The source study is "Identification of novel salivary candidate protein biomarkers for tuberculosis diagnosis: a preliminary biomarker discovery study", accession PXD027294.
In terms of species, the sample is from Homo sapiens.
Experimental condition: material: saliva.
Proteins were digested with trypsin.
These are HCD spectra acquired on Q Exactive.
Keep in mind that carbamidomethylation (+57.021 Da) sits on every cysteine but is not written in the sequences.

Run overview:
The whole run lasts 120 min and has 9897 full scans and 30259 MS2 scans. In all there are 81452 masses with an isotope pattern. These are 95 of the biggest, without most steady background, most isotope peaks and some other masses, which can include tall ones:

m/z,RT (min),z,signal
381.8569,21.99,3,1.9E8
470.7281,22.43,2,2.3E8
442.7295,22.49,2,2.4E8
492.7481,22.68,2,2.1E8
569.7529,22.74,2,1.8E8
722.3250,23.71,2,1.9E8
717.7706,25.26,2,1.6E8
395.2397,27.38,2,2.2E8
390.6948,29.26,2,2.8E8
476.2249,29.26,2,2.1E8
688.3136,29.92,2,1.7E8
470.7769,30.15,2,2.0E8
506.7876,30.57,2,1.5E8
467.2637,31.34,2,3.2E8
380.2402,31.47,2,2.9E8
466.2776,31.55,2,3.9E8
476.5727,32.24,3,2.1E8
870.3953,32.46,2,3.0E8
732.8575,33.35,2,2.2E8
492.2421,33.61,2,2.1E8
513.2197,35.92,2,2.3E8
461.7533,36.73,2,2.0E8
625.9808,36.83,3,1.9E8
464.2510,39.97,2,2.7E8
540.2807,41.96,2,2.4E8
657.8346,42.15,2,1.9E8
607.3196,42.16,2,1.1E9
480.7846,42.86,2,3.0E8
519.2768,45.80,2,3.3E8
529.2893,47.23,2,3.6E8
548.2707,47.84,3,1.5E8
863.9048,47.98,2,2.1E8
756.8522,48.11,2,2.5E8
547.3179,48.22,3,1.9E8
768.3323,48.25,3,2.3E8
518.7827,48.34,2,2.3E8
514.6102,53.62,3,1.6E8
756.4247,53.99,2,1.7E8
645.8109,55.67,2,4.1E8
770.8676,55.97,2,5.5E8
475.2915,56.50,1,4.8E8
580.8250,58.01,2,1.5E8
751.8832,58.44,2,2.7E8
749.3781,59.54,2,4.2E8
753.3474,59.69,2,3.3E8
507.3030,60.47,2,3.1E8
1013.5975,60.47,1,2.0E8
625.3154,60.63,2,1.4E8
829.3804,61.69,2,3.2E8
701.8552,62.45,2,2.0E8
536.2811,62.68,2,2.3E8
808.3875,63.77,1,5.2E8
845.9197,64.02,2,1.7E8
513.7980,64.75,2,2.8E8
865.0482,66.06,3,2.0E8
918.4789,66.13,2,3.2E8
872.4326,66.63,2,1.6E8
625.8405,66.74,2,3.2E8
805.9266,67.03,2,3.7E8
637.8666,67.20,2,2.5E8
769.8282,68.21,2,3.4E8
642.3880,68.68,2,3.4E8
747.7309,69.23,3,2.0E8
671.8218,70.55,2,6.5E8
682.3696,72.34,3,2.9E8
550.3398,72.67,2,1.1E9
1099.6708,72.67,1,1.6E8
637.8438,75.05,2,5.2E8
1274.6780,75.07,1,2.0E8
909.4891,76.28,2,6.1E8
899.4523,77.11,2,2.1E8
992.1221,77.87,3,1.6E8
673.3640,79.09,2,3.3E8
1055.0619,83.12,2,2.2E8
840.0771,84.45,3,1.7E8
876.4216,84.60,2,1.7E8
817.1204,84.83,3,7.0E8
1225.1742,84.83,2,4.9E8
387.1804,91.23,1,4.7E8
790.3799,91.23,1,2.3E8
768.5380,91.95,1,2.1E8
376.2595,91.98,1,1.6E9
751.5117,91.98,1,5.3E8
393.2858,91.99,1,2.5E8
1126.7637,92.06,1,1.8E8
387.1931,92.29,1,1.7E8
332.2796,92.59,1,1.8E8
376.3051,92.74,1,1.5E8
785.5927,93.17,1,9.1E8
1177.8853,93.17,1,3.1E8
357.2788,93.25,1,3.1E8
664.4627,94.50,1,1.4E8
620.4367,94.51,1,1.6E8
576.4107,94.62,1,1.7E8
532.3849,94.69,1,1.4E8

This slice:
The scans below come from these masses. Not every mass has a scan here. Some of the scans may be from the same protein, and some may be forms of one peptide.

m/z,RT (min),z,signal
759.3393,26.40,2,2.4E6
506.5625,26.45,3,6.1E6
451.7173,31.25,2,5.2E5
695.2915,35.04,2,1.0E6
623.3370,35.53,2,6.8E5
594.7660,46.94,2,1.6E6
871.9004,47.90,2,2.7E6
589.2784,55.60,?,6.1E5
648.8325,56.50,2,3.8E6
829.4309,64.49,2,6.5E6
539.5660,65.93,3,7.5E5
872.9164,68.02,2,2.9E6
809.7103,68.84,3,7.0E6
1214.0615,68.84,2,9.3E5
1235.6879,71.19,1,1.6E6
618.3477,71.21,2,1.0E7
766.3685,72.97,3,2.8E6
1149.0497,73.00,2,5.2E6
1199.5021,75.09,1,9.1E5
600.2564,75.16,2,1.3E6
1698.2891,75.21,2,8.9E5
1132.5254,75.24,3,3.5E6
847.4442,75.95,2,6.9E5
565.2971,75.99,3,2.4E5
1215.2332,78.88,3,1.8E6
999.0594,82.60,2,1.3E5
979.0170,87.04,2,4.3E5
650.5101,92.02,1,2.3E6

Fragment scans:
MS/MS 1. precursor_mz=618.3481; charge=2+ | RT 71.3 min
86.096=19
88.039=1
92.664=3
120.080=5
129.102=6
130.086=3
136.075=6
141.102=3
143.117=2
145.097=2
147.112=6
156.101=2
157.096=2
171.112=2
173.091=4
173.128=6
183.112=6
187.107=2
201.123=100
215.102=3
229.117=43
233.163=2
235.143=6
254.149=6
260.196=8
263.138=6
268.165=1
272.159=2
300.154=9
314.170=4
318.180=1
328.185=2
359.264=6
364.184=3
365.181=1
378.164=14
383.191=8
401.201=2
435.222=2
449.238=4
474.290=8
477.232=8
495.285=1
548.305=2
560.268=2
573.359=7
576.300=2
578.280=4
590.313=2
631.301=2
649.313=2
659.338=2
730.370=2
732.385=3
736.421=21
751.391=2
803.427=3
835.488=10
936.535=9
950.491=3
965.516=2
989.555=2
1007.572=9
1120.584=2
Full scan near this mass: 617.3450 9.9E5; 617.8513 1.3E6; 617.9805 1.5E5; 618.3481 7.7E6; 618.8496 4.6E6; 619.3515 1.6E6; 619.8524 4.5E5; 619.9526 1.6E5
Proposed peptides:
1) DLATVYVDVLK - 0.99
Source protein: Apolipoprotein A-I (APOA1, P02647)
Assigned peaks:
201.123 a2
229.117 b2
736.421 y6
86.096 immonium L/I
378.164 YVD internal
835.488 y7
300.154 b3
936.535 y8
1007.572 y9
474.290 y4
477.232 VYVD internal
383.191 b4-H2O
260.196 y2
573.359 y5
129.102 y1-H2O
235.143 VY-CO internal
147.112 y1
263.138 VY internal
136.075 immonium Y
359.264 y3
173.091 AT internal
314.170 VDV internal
364.184 TVY internal
215.102 VD internal
130.086 y1-NH3
401.201 b4
328.185 DVL internal
989.555 y9-H2O
145.097 AT-CO internal
187.107 VD-CO internal
435.222 ATVY internal
272.159 a3
88.039 a1
495.285 y9-H2O²⁺

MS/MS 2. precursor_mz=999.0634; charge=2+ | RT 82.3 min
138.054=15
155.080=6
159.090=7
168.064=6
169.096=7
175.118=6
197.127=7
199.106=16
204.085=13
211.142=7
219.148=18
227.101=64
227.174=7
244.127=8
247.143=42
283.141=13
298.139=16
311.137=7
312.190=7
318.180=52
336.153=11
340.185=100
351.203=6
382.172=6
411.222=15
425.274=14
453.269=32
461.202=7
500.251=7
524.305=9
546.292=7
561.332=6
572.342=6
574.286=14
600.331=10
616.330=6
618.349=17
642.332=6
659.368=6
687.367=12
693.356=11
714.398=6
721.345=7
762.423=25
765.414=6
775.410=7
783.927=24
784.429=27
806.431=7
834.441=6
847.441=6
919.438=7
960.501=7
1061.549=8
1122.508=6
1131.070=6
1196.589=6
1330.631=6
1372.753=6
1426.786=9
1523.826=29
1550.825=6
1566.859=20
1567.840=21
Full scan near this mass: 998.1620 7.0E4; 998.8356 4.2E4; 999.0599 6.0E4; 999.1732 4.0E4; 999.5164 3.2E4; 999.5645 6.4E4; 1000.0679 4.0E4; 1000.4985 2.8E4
Proposed peptides: unknown

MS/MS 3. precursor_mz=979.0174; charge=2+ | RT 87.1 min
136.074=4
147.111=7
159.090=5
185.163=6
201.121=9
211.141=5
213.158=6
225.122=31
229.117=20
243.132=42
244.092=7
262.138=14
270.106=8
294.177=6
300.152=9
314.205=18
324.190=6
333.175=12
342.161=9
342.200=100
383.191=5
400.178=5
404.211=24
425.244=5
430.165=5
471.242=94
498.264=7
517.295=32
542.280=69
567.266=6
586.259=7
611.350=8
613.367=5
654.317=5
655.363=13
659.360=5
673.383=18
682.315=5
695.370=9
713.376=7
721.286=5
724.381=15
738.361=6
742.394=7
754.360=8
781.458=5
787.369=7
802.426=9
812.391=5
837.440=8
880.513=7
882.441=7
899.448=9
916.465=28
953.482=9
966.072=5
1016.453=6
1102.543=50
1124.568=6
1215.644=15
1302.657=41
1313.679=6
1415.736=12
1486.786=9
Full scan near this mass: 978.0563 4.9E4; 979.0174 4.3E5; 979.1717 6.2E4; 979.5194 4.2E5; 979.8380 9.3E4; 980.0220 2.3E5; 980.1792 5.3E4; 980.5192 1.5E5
Proposed peptides:
1) [Acetyl]-SLVEAISLWNEGVLAADK - 0.99
Source protein: Neutrophil cytosol factor 2 (NCF2, P19878)
Assigned peaks:
342.200 b3
471.242 b4
542.280 b5
1102.543 y10
243.132 b2
1302.657 y12
517.295 y5
225.122 b2-H2O
916.465 y9
404.211 y4
229.117 VE internal
314.205 a3
673.383 y7
724.381 b7-H2O
262.138 y2
655.363 b6
1415.736 y13
333.175 y3
899.448 y9-NH3
201.121 IS internal
802.426 y8
1486.786 y14
300.152 VEA internal
742.394 b7
147.111 y1
244.092 NE internal
324.190 b3-H2O
185.163 LV-CO internal
213.158 LV internal
400.178 NEGV internal
159.090 immonium W

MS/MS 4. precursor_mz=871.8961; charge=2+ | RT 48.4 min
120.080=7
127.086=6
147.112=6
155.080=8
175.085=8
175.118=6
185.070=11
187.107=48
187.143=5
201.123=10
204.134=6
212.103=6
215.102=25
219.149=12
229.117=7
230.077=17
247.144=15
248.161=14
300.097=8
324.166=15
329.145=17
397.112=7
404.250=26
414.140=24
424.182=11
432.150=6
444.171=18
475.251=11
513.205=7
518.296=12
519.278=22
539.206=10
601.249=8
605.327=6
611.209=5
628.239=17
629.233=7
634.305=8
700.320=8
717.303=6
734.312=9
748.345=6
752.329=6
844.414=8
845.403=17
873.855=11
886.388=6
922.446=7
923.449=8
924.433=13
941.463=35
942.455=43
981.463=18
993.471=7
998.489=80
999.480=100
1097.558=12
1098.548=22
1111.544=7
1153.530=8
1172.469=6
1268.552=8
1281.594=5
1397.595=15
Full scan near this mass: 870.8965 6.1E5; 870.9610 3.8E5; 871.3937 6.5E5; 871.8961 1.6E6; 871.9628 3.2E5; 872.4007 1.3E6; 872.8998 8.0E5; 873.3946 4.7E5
Proposed peptides:
1) VFVEDCATTDLESTR - 0.90
Source protein: Neutrophil cytosol factor 2 (NCF2, P19878)
Assigned peaks:
247.144 b2
1397.595 y12
219.149 a2
475.251 b4
1268.552 y11
1153.530 y10
120.080 immonium F
922.446 y8
993.471 y9
605.327 y5
175.118 y1

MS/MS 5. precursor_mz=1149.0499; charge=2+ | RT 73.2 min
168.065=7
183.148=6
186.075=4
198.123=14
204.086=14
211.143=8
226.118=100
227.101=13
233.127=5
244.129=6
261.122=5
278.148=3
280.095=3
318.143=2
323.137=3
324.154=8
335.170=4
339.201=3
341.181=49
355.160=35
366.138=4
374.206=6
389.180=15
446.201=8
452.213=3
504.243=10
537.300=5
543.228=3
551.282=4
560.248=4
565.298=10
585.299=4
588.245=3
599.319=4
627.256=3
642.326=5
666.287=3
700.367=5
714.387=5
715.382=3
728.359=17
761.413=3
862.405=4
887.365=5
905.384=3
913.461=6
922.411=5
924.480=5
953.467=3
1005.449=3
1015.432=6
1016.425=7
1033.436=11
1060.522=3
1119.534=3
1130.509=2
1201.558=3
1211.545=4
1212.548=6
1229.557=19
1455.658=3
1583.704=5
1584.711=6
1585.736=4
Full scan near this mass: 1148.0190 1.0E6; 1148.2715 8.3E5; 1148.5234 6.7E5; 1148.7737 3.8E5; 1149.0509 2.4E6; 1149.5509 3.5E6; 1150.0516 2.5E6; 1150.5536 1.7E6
Proposed peptides:
1) FGYGYGPYQPVPEQPLYPQP - 0.99
Source protein: Statherin (STATH, P02808)
Assigned peaks:
226.118 y2-H2O
341.181 y3
355.160 PEQ internal
1229.557 b11
728.359 PEQPLY internal
389.180 PYQ internal
227.101 y2-NH3
1033.436 b9
504.243 y4
565.298 PEQPL internal
446.201 GPYQ internal
324.154 y3-NH3
1016.425 b9-NH3
1212.548 b11-NH3
1584.711 b14 isotope
244.129 y2
374.206 PLY internal
1015.432 b9-H2O
1583.704 b14
887.365 b8-H2O
714.387 y6
1211.545 b11-H2O
585.299 PYQPV internal
551.282 PVPEQ internal
599.319 PLYPQ internal
560.248 a5
953.467 y8-H2O
1201.558 a11
452.213 PEQP internal
905.384 b8
339.201 QPL internal
1005.449 a9
588.245 b5
1455.658 b13
627.256 b6-H2O
318.143 YGP internal
1130.509 b10

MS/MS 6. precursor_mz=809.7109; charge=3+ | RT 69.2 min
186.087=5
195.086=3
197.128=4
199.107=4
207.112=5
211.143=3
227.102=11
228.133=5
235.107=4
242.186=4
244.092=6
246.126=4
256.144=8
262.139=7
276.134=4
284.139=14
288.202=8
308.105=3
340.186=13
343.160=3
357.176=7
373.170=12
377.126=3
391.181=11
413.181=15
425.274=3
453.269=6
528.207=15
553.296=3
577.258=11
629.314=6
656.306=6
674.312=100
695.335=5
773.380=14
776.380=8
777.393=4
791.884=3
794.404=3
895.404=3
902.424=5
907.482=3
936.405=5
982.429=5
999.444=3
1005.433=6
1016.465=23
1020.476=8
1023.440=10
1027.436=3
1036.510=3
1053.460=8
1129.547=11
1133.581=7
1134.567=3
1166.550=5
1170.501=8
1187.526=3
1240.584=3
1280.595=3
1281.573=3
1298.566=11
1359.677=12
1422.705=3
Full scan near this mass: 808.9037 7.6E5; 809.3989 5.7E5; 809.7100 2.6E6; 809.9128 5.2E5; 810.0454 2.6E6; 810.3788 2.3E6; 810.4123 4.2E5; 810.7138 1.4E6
Proposed peptides:
1) LKEEEFCSFQINEVPWEDK - 0.99
Source protein: Cystatin-D (CST5, P28325)
Assigned peaks:
674.312 y5
1016.465 y8
413.181 PWE internal
528.207 PWED internal
773.380 y6
284.139 PW internal
373.170 y3-H2O
1129.547 y9
391.181 y3
1298.566 b10
577.258 y4
1023.440 b8
1170.501 b9
776.380 b6
256.144 PW-CO internal
262.139 y2
357.176 INE internal
244.092 NE internal
1005.433 b8-H2O
656.306 y5-H2O
629.314 b5
902.424 y7
936.405 b7
207.112 SF-CO internal
228.133 IN internal
276.134 FQ internal
235.107 SF internal
242.186 b2
197.128 VP internal
343.160 NEV internal
1240.584 y10-NH3
999.444 y8-NH3
308.105 FC internal

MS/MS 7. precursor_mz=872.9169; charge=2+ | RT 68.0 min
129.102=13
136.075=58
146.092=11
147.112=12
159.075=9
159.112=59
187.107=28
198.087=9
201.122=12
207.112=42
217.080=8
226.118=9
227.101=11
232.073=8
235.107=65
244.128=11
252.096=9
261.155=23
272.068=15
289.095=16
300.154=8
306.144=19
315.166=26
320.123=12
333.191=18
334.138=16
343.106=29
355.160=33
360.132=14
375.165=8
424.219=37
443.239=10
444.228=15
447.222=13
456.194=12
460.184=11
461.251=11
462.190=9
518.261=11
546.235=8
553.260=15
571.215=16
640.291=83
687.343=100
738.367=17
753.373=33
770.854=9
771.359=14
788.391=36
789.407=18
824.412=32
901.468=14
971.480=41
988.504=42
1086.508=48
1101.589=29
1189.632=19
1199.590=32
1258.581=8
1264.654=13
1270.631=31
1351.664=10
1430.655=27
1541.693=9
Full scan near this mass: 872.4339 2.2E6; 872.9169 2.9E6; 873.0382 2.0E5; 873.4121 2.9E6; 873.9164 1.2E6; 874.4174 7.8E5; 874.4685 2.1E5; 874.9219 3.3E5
Proposed peptides:
1) SVQCALDFAISEYNK - 0.99
Source protein: Cystatin-D (CST5, P28325)
Assigned peaks:
640.291 y5
159.112 a2
136.075 immonium Y
1086.508 y9
971.480 y8
424.219 y3
753.373 y6
1199.590 y10
824.412 y7
1270.631 y11
187.107 b2
1430.655 y12
315.166 b3
261.155 y2
334.138 DFA internal
289.095 QC internal
553.260 y4
771.359 y13-H2O²⁺ isotope
360.132 QCA internal
129.102 y1-H2O
447.222 ALDF internal
201.122 IS internal
147.112 y1
244.128 y2-NH3
460.184 CALD internal
770.854 y13-H2O²⁺
1541.693 y13-NH3
232.073 CA internal
546.235 b5
217.080 SE internal
300.154 ALD internal
Looks chimeric with: YAASSYLSLTPEQWK, 2+, precursor 872.43. Ions: b2 235.107, b3 306.144, y2 333.191, y3 461.251, y5 687.343, y6 788.391, y8 988.504, y9 1101.589, y10 1264.654

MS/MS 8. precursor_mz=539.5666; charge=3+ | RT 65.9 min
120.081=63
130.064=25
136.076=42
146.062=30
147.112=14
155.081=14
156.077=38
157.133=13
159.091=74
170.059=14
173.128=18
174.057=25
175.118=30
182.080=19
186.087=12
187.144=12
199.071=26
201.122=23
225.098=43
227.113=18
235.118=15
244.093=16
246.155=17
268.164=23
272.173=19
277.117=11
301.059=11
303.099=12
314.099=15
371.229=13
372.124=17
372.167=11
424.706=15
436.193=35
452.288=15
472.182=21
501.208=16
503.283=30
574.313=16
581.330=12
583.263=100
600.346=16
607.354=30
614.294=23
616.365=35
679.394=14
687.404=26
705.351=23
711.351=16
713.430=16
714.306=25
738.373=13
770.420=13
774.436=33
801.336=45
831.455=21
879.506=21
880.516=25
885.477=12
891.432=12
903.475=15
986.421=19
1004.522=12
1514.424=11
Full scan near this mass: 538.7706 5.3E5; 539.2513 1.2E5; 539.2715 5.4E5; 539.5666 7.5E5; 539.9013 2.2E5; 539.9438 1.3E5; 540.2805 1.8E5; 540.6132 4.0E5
Proposed peptides:
1) ESDWLGQSMFTCR - 0.99
Source protein: Immunoglobulin heavy constant mu (IGHM, P01871)
Assigned peaks:
583.263 y4
159.091 immonium W
120.081 immonium F
801.336 y6
436.193 y3
175.118 y1
199.071 b2-H2O
714.306 y5
986.421 y8
314.099 b3-H2O

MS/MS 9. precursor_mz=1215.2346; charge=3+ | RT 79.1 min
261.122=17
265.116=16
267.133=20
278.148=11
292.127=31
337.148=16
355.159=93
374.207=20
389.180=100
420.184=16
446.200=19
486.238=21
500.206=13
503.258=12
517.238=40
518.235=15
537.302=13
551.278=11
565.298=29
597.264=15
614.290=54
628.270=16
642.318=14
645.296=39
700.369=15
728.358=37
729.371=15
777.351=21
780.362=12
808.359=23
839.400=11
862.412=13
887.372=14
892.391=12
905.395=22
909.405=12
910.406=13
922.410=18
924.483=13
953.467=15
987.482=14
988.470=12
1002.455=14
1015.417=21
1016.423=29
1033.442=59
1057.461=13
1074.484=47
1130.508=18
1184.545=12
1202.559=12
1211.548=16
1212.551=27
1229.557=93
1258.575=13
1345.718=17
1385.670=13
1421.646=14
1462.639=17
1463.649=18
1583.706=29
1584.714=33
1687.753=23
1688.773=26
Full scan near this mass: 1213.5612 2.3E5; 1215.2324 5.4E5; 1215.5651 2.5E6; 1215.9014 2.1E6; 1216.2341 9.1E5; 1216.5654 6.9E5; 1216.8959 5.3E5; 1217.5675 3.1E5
Against scan 5, this peptide measures about 1346.60 Da heavier. Shared peaks include that scan's b8, b9, b10, b11 and b14. Moved by the same mass: that scan's y3 to 1687.753 (y13 here).
Proposed peptides:
1) FGYGYGPYQPVPEQPLYPQPYQPQYQQYTF - 0.90
Source protein: Statherin (STATH, P02808)
Assigned peaks:
389.180 PYQ internal
355.159 PEQ internal
1229.557 b11
1033.442 b9
614.290 PQPYQ internal
1074.484 y8
517.238 QPYQ internal
645.296 PQYQQ internal
728.358 PEQPLY internal
1584.714 b14 isotope
565.298 PEQPL internal
1016.423 b9-NH3
1583.706 b14
1212.551 b11-NH3
808.359 PQYQQY internal
1687.753 y13
905.395 b8
1015.417 b9-H2O
777.351 PYQPQY internal
267.133 y2
374.207 PLY internal
446.200 GPYQ internal
1130.508 b10
1463.649 y11 isotope
1462.639 y11
1211.548 b11-H2O
337.148 PEQ-H2O internal
420.184 QYQ internal
887.372 b8-H2O
1057.461 y8-NH3
1202.559 y9
1184.545 y9-H2O
551.278 PVPEQ internal

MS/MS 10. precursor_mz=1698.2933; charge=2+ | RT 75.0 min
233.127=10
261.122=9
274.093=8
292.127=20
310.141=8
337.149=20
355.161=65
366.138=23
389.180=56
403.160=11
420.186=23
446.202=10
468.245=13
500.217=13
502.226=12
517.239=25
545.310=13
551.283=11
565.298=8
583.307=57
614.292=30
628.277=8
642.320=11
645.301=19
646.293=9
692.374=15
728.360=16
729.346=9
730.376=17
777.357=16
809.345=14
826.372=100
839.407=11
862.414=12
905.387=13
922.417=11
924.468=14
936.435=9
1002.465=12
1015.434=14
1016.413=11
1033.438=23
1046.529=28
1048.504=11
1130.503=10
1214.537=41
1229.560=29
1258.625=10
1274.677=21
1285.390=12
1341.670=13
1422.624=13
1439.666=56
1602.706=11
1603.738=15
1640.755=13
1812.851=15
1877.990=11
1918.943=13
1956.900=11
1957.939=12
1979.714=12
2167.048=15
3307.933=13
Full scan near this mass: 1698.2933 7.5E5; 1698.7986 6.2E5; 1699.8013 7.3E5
Relative to scan 9, this peptide measures about 248.11 Da lighter. Shared peaks include that scan's b8, b9, b10 and b11. Moved by the same mass: scan 9's y8 to 826.372 (y6 here), y11 to 1214.537 (y9 here), y13 to 1439.666 (y11 here).
Proposed peptides:
1) FGYGYGPYQPVPEQPLYPQPYQPQYQQY - 0.90
Source protein: Statherin (STATH, P02808)
Assigned peaks:
826.372 y6
355.161 PEQ internal
389.180 PYQ internal
1439.666 y11
1214.537 y9
614.292 PQPYQ internal
1229.560 b11
517.239 QPYQ internal
1033.438 b9
420.186 y3-H2O
337.149 PEQ-H2O internal
292.127 y2-H2O
645.301 PQYQQ internal
728.360 PEQPLY internal
777.357 PYQPQY internal
1812.851 y14
2167.048 y17
809.345 y6-NH3
1015.434 b9-H2O
905.387 b8
1422.624 y11-NH3
468.245 EQPL internal
1016.413 b9-NH3
1956.900 b17
551.283 PVPEQ internal
1602.706 y12
446.202 GPYQ internal
1130.503 b10
565.298 PEQPL internal
310.141 y2

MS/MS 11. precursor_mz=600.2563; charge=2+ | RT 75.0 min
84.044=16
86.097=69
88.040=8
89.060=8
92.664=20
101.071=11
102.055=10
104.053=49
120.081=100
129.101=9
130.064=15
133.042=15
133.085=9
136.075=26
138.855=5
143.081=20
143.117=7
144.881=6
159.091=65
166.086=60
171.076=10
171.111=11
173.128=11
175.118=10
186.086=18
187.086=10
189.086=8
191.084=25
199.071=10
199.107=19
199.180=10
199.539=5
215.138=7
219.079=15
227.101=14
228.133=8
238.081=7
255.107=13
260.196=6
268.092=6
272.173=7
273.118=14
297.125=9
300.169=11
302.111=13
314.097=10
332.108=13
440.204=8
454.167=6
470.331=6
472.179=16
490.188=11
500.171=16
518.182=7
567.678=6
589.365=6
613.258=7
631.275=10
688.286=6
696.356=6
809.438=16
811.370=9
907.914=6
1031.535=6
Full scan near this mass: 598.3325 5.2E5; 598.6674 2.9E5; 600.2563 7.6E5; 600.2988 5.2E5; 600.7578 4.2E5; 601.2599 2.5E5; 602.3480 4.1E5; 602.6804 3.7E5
Proposed peptides:
1) ESDWLGQSMF - 0.99
Source protein: Immunoglobulin heavy constant mu (IGHM, P01871)
Assigned peaks:
120.081 immonium F
86.097 immonium L/I
159.091 immonium W
166.086 y1
104.053 immonium M
191.084 SM-CO internal
186.086 GQ internal
500.171 b4-H2O
84.044 immonium E-H2O
219.079 SM internal
273.118 GQS internal
332.108 b3
255.107 GQS-H2O internal
302.111 DW internal
101.071 immonium Q
490.188 a4
300.169 WL internal
171.111 LG internal
102.055 a1
631.275 b5
314.097 b3-H2O
199.071 b2-H2O
297.125 y2
88.040 immonium D
189.086 a2
272.173 WL-CO internal
518.182 b4
143.117 LG-CO internal
613.258 b5-H2O
688.286 b6

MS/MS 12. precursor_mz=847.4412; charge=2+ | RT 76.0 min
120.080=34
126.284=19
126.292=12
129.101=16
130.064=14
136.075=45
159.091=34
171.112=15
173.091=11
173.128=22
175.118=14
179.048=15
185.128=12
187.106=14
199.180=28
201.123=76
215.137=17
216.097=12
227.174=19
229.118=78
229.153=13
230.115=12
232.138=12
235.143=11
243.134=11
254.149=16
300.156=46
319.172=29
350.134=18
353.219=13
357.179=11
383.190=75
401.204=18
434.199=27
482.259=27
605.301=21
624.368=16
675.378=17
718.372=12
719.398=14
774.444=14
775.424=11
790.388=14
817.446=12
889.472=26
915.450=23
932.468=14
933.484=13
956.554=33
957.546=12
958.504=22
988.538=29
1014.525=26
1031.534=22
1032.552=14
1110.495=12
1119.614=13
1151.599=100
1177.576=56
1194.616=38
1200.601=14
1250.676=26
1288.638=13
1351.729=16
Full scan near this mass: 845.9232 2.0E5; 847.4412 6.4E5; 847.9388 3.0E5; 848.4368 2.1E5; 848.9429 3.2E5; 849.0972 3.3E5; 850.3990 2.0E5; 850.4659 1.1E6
Against scan 1, this peptide measures about 458.19 Da heavier. Recurring here: scan 1's b2, b3 and b4. Shifted by that mass: scan 1's y1 to 605.301 (y5 here), y2 to 718.372 (y6 here), y3 to 817.446 (y7 here), y4 to 932.468 (y8 here), y5 to 1031.534 (y9 here).
Proposed peptides:
1) DLATVYVDVLK[Carbamyl]DSGR - 0.90
Source protein: Apolipoprotein A-I (APOA1, P02647)
Assigned peaks:
229.118 b2
201.123 a2
383.190 b4-H2O
1177.576 y10-NH3
300.156 b3
136.075 immonium Y
1194.616 y10
319.172 y3
434.199 y4
482.259 b5-H2O
1014.525 y9-NH3
915.450 y8-NH3
1031.534 y9
958.504 b9-H2O
605.301 y5
401.204 b4
932.468 y8
175.118 y1
232.138 y2
185.128 LA internal
718.372 y6
817.446 y7
173.091 AT internal

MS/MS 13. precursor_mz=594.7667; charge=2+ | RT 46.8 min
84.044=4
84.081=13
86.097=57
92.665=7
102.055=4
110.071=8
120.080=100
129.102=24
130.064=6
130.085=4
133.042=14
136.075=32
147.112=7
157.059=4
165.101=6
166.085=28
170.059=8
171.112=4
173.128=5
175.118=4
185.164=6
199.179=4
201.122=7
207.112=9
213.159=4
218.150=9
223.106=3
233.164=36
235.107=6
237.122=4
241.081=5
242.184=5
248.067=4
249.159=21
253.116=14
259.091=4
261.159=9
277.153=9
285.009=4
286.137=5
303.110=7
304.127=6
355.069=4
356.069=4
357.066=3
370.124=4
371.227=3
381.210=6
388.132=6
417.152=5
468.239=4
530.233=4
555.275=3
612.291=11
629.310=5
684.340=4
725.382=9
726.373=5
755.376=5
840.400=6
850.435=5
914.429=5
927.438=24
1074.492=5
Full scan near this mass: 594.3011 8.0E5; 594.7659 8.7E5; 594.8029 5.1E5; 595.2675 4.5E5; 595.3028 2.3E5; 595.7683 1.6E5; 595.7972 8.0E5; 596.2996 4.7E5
Proposed peptides:
1) LKEEEFCSF - 0.70
Source protein: Cystatin-D (CST5, P28325), if the peptide is right
Assigned peaks:
120.080 immonium F
86.097 immonium L/I
166.085 y1
253.116 y2
133.042 immonium C(cam)
84.081 immonium K-NH3
235.107 y2-H2O
388.132 EEE internal
629.310 b5
242.184 b2
370.124 EEE-H2O internal
102.055 immonium E
84.044 immonium E-H2O
371.227 b3

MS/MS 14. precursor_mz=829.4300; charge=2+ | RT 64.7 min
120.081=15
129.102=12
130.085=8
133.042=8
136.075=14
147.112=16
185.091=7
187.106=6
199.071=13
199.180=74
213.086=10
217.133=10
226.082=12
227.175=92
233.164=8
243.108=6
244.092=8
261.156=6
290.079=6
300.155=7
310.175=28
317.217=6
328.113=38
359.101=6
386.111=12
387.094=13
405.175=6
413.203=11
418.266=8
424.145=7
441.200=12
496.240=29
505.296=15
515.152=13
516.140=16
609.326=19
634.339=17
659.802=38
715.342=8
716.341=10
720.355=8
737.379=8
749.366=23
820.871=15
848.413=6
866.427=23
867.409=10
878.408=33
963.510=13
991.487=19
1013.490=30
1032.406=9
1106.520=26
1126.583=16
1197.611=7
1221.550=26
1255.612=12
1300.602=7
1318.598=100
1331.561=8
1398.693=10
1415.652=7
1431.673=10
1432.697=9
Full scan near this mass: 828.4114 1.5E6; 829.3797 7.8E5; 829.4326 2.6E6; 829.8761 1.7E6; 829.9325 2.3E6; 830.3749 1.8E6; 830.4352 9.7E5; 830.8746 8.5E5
Proposed peptides:
1) ILLPDDIEDESTGLK - 0.99
Source protein: Leukocyte elastase inhibitor (SERPINB1, P30740)
Assigned peaks:
1318.598 y12
227.175 b2
199.180 a2
659.802 y12²⁺
328.113 PDD internal
878.408 y8
1106.520 y10
1221.550 y11
749.366 y7
991.487 y9
634.339 y6
147.112 y1
505.296 y5
441.200 LPDD internal
129.102 y1-H2O
213.086 PD internal
716.341 y13²⁺
1431.673 y13
418.266 y4
130.085 y1-NH3
185.091 PD-CO internal
317.217 y3

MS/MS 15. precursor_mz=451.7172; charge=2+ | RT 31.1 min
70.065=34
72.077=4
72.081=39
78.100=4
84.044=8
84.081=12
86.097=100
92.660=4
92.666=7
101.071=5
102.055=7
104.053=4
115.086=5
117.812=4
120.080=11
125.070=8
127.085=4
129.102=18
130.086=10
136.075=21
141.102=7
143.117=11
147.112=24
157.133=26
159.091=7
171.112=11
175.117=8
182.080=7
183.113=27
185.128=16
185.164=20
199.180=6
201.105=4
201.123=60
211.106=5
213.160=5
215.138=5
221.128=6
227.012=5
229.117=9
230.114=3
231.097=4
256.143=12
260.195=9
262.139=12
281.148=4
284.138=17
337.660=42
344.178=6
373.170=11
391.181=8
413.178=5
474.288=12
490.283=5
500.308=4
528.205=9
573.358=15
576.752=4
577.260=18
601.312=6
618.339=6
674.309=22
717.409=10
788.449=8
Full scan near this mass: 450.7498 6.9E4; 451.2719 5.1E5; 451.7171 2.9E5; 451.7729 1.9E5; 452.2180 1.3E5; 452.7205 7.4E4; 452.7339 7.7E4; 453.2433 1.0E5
Relative to scan 6, the neutral mass is about 1524.69 Da lighter. Recurring here: that scan's y2, y3, y4 and y5.
Proposed peptides:
1) EVPWEDK - 0.99
Source protein: Cystatin-D (CST5, P28325)
Assigned peaks:
201.123 a2
337.660 y5²⁺
72.081 immonium V
70.065 immonium P
147.112 y1
674.309 y5
129.102 y1-H2O
577.260 y4
262.139 y2
84.081 immonium K-NH3
373.170 y3-H2O
130.086 y1-NH3
229.117 b2
528.205 PWED internal
84.044 immonium E-H2O
391.181 y3
159.091 immonium W
102.055 a1
211.106 b2-H2O
413.178 PWE internal

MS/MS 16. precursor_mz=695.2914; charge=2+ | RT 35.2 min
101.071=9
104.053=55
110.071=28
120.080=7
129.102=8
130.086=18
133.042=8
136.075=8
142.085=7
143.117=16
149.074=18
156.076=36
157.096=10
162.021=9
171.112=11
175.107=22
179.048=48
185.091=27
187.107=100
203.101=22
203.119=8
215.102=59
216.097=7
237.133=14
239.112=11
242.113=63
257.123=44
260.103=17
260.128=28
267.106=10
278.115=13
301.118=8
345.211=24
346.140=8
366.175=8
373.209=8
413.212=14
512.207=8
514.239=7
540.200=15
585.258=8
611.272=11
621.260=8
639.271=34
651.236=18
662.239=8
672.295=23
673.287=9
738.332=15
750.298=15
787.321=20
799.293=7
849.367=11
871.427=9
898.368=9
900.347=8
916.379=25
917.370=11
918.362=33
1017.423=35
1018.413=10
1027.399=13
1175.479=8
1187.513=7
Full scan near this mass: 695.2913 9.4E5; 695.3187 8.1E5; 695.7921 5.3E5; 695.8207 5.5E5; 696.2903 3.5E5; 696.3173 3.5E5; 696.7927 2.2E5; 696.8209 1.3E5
Proposed peptides:
1) DVMQGTDEHVVC - 0.99
Source protein: Immunoglobulin heavy constant mu (IGHM, P01871)
Assigned peaks:
187.107 a2
215.102 b2
104.053 immonium M
179.048 y1
110.071 immonium H
916.379 y8
1027.399 y9-NH3
278.115 y2
898.368 y8-H2O
101.071 immonium Q
133.042 immonium C(cam)
1175.479 y10
346.140 b3
366.175 EHV internal
514.239 y4

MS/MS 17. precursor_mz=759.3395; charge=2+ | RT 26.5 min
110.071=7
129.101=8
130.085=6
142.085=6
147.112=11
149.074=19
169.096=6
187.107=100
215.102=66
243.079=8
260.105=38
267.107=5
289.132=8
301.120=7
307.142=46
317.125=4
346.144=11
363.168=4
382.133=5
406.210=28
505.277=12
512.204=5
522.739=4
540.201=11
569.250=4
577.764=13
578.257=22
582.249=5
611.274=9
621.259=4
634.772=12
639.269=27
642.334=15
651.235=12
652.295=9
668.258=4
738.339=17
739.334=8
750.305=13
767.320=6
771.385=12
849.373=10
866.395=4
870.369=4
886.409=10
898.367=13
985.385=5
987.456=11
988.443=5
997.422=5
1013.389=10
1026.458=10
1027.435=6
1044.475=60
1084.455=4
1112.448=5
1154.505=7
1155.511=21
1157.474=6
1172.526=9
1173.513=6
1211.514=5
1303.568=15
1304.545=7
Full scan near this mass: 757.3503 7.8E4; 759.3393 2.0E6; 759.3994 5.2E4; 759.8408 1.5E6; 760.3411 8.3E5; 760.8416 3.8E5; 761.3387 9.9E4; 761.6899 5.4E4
Relative to scan 16, the neutral mass is about 128.10 Da heavier. Recurring here: that scan's b2 and b3. Shifted by that mass: that scan's y1 to 307.142 (y2 here), y2 to 406.210 (y3 here), y4 to 642.334 (y5 here), y8 to 1044.475 (y9 here), y10 to 1303.568 (y11 here).
Proposed peptides:
1) DVMQGTDEHVVCK - 0.99
Source protein: Immunoglobulin heavy constant mu (IGHM, P01871)
Assigned peaks:
187.107 a2
215.102 b2
1044.475 y9
307.142 y2
260.105 MQ internal
406.210 y3
578.257 y10-NH3²⁺
1155.511 y10-NH3
1303.568 y11
642.334 y5
577.764 y10-H2O²⁺
505.277 y4
771.385 y6
987.456 y8
346.144 b3
147.112 y1
1013.389 b9
1026.458 y9-H2O
886.409 y7
1172.526 y10
652.295 y11²⁺
129.101 y1-H2O
289.132 y2-H2O
110.071 immonium H
1154.505 y10-H2O
1027.435 y9-NH3
130.085 y1-NH3
1112.448 b10
267.107 EH internal
1211.514 b11
382.133 DEH internal
317.125 MQG internal
522.739 y9²⁺

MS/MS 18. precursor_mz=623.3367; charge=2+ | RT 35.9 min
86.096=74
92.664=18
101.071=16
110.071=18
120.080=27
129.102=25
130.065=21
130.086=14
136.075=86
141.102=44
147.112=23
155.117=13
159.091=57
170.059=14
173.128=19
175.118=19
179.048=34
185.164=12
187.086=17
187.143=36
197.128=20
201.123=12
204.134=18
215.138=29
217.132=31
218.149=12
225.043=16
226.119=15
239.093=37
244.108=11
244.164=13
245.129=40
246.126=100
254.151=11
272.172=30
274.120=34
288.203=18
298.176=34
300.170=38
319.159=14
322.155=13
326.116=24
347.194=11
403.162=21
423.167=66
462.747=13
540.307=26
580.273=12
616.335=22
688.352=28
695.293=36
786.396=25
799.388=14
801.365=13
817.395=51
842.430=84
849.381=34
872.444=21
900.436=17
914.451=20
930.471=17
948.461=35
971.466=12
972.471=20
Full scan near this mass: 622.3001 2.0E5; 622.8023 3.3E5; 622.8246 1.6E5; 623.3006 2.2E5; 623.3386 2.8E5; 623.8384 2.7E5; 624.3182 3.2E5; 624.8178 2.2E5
Proposed peptides:
1) LTTLEGGNLEAK - 0.99
Source protein: Lipocalin-1 (LCN1, P31025)
Assigned peaks:
86.096 immonium L/I
817.395 y8
187.143 a2
298.176 b3-H2O
215.138 b2
688.352 y7
540.307 b5-H2O
786.396 b8
129.102 y1-H2O
147.112 y1
197.128 b2-H2O
930.471 y9
130.086 y1-NH3
799.388 y8-H2O
218.149 y2
201.123 y2-NH3
347.194 y3

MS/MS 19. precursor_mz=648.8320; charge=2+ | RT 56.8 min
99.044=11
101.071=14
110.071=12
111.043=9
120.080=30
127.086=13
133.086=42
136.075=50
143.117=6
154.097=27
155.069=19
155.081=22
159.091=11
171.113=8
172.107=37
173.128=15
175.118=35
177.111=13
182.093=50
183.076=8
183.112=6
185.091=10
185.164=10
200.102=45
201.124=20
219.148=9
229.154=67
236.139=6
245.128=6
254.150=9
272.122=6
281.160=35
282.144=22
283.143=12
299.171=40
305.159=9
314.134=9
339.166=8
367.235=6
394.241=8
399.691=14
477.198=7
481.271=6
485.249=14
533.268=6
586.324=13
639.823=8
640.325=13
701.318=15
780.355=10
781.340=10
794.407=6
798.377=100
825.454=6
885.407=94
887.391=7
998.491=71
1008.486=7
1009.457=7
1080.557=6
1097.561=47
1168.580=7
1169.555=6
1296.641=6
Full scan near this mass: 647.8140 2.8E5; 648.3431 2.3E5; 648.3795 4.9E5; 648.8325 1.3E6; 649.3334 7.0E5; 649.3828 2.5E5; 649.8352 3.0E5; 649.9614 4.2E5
Proposed peptides:
1) QAVRVSPCHSR - 0.75
2) QAVVRSPCHSR - 0.10
Source protein: Kazrin (KAZN, Q674X7), if the peptide is right
Assigned peaks for the first candidate:
998.491 y8
182.093 b2-H2O
1097.561 y9
200.102 b2
299.171 b3
172.107 a2
281.160 b3-H2O
175.118 y1
282.144 b3-NH3
101.071 a1
110.071 immonium H
183.076 b2-NH3
639.823 p-H2O²⁺

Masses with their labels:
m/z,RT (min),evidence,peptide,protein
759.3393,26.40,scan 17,DVMQGTDEHVVCK,IGHM
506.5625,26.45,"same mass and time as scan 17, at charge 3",DVMQGTDEHVVCK,IGHM
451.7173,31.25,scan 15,EVPWEDK,CST5
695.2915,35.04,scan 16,DVMQGTDEHVVC,IGHM
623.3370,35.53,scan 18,LTTLEGGNLEAK,LCN1
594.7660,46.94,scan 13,LKEEEFCSF (uncertain),"CST5, if the peptide is right"
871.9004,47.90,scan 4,VFVEDCATTDLESTR,NCF2
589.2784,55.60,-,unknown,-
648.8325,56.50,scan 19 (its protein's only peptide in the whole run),QAVRVSPCHSR (uncertain),"KAZN, if the peptide is right (rests on one peptide)"
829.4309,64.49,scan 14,ILLPDDIEDESTGLK,SERPINB1
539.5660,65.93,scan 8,ESDWLGQSMFTCR,IGHM
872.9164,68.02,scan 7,SVQCALDFAISEYNK,CST5
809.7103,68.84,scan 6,LKEEEFCSFQINEVPWEDK,CST5
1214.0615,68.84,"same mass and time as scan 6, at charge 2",LKEEEFCSFQINEVPWEDK,CST5
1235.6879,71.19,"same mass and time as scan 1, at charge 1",DLATVYVDVLK,APOA1
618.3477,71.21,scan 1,DLATVYVDVLK,APOA1
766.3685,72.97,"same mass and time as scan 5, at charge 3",FGYGYGPYQPVPEQPLYPQP,STATH
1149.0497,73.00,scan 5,FGYGYGPYQPVPEQPLYPQP,STATH
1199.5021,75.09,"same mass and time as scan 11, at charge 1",ESDWLGQSMF,IGHM
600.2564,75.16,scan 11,ESDWLGQSMF,IGHM
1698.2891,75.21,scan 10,FGYGYGPYQPVPEQPLYPQPYQPQYQQY,STATH
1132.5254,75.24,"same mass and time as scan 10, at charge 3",FGYGYGPYQPVPEQPLYPQPYQPQYQQY,STATH
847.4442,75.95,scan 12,DLATVYVDVLK[Carbamyl]DSGR,APOA1
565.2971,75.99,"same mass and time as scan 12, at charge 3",DLATVYVDVLK[Carbamyl]DSGR,APOA1
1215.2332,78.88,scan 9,FGYGYGPYQPVPEQPLYPQPYQPQYQQYTF,STATH
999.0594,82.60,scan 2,unknown,-
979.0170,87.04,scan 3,[Acetyl]-SLVEAISLWNEGVLAADK,NCF2
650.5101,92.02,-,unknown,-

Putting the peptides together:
- Scans 1 and 12: 2 peptides of Apolipoprotein A-I (APOA1, P02647). These scans cover residues 37-51 of its 267 residues.
- Scans 3 and 4: 2 peptides of Neutrophil cytosol factor 2 (NCF2, P19878). These scans cover residues 2-19 and 509-523 of its 526 residues.
- Scans 5, 9 and 10: 3 peptides of Statherin (STATH, P02808). These scans cover residues 33-62 of its 62 residues.
- Scans 6, 7 and 15: 3 peptides of Cystatin-D (CST5, P28325). These scans cover residues 43-57 and 113-131 of its 142 residues. Scan 13 may belong here too.
- Scans 8, 11, 16 and 17: 4 peptides of Immunoglobulin heavy constant mu (IGHM, P01871). These scans cover residues 77-89 and 186-198 of its 474 residues.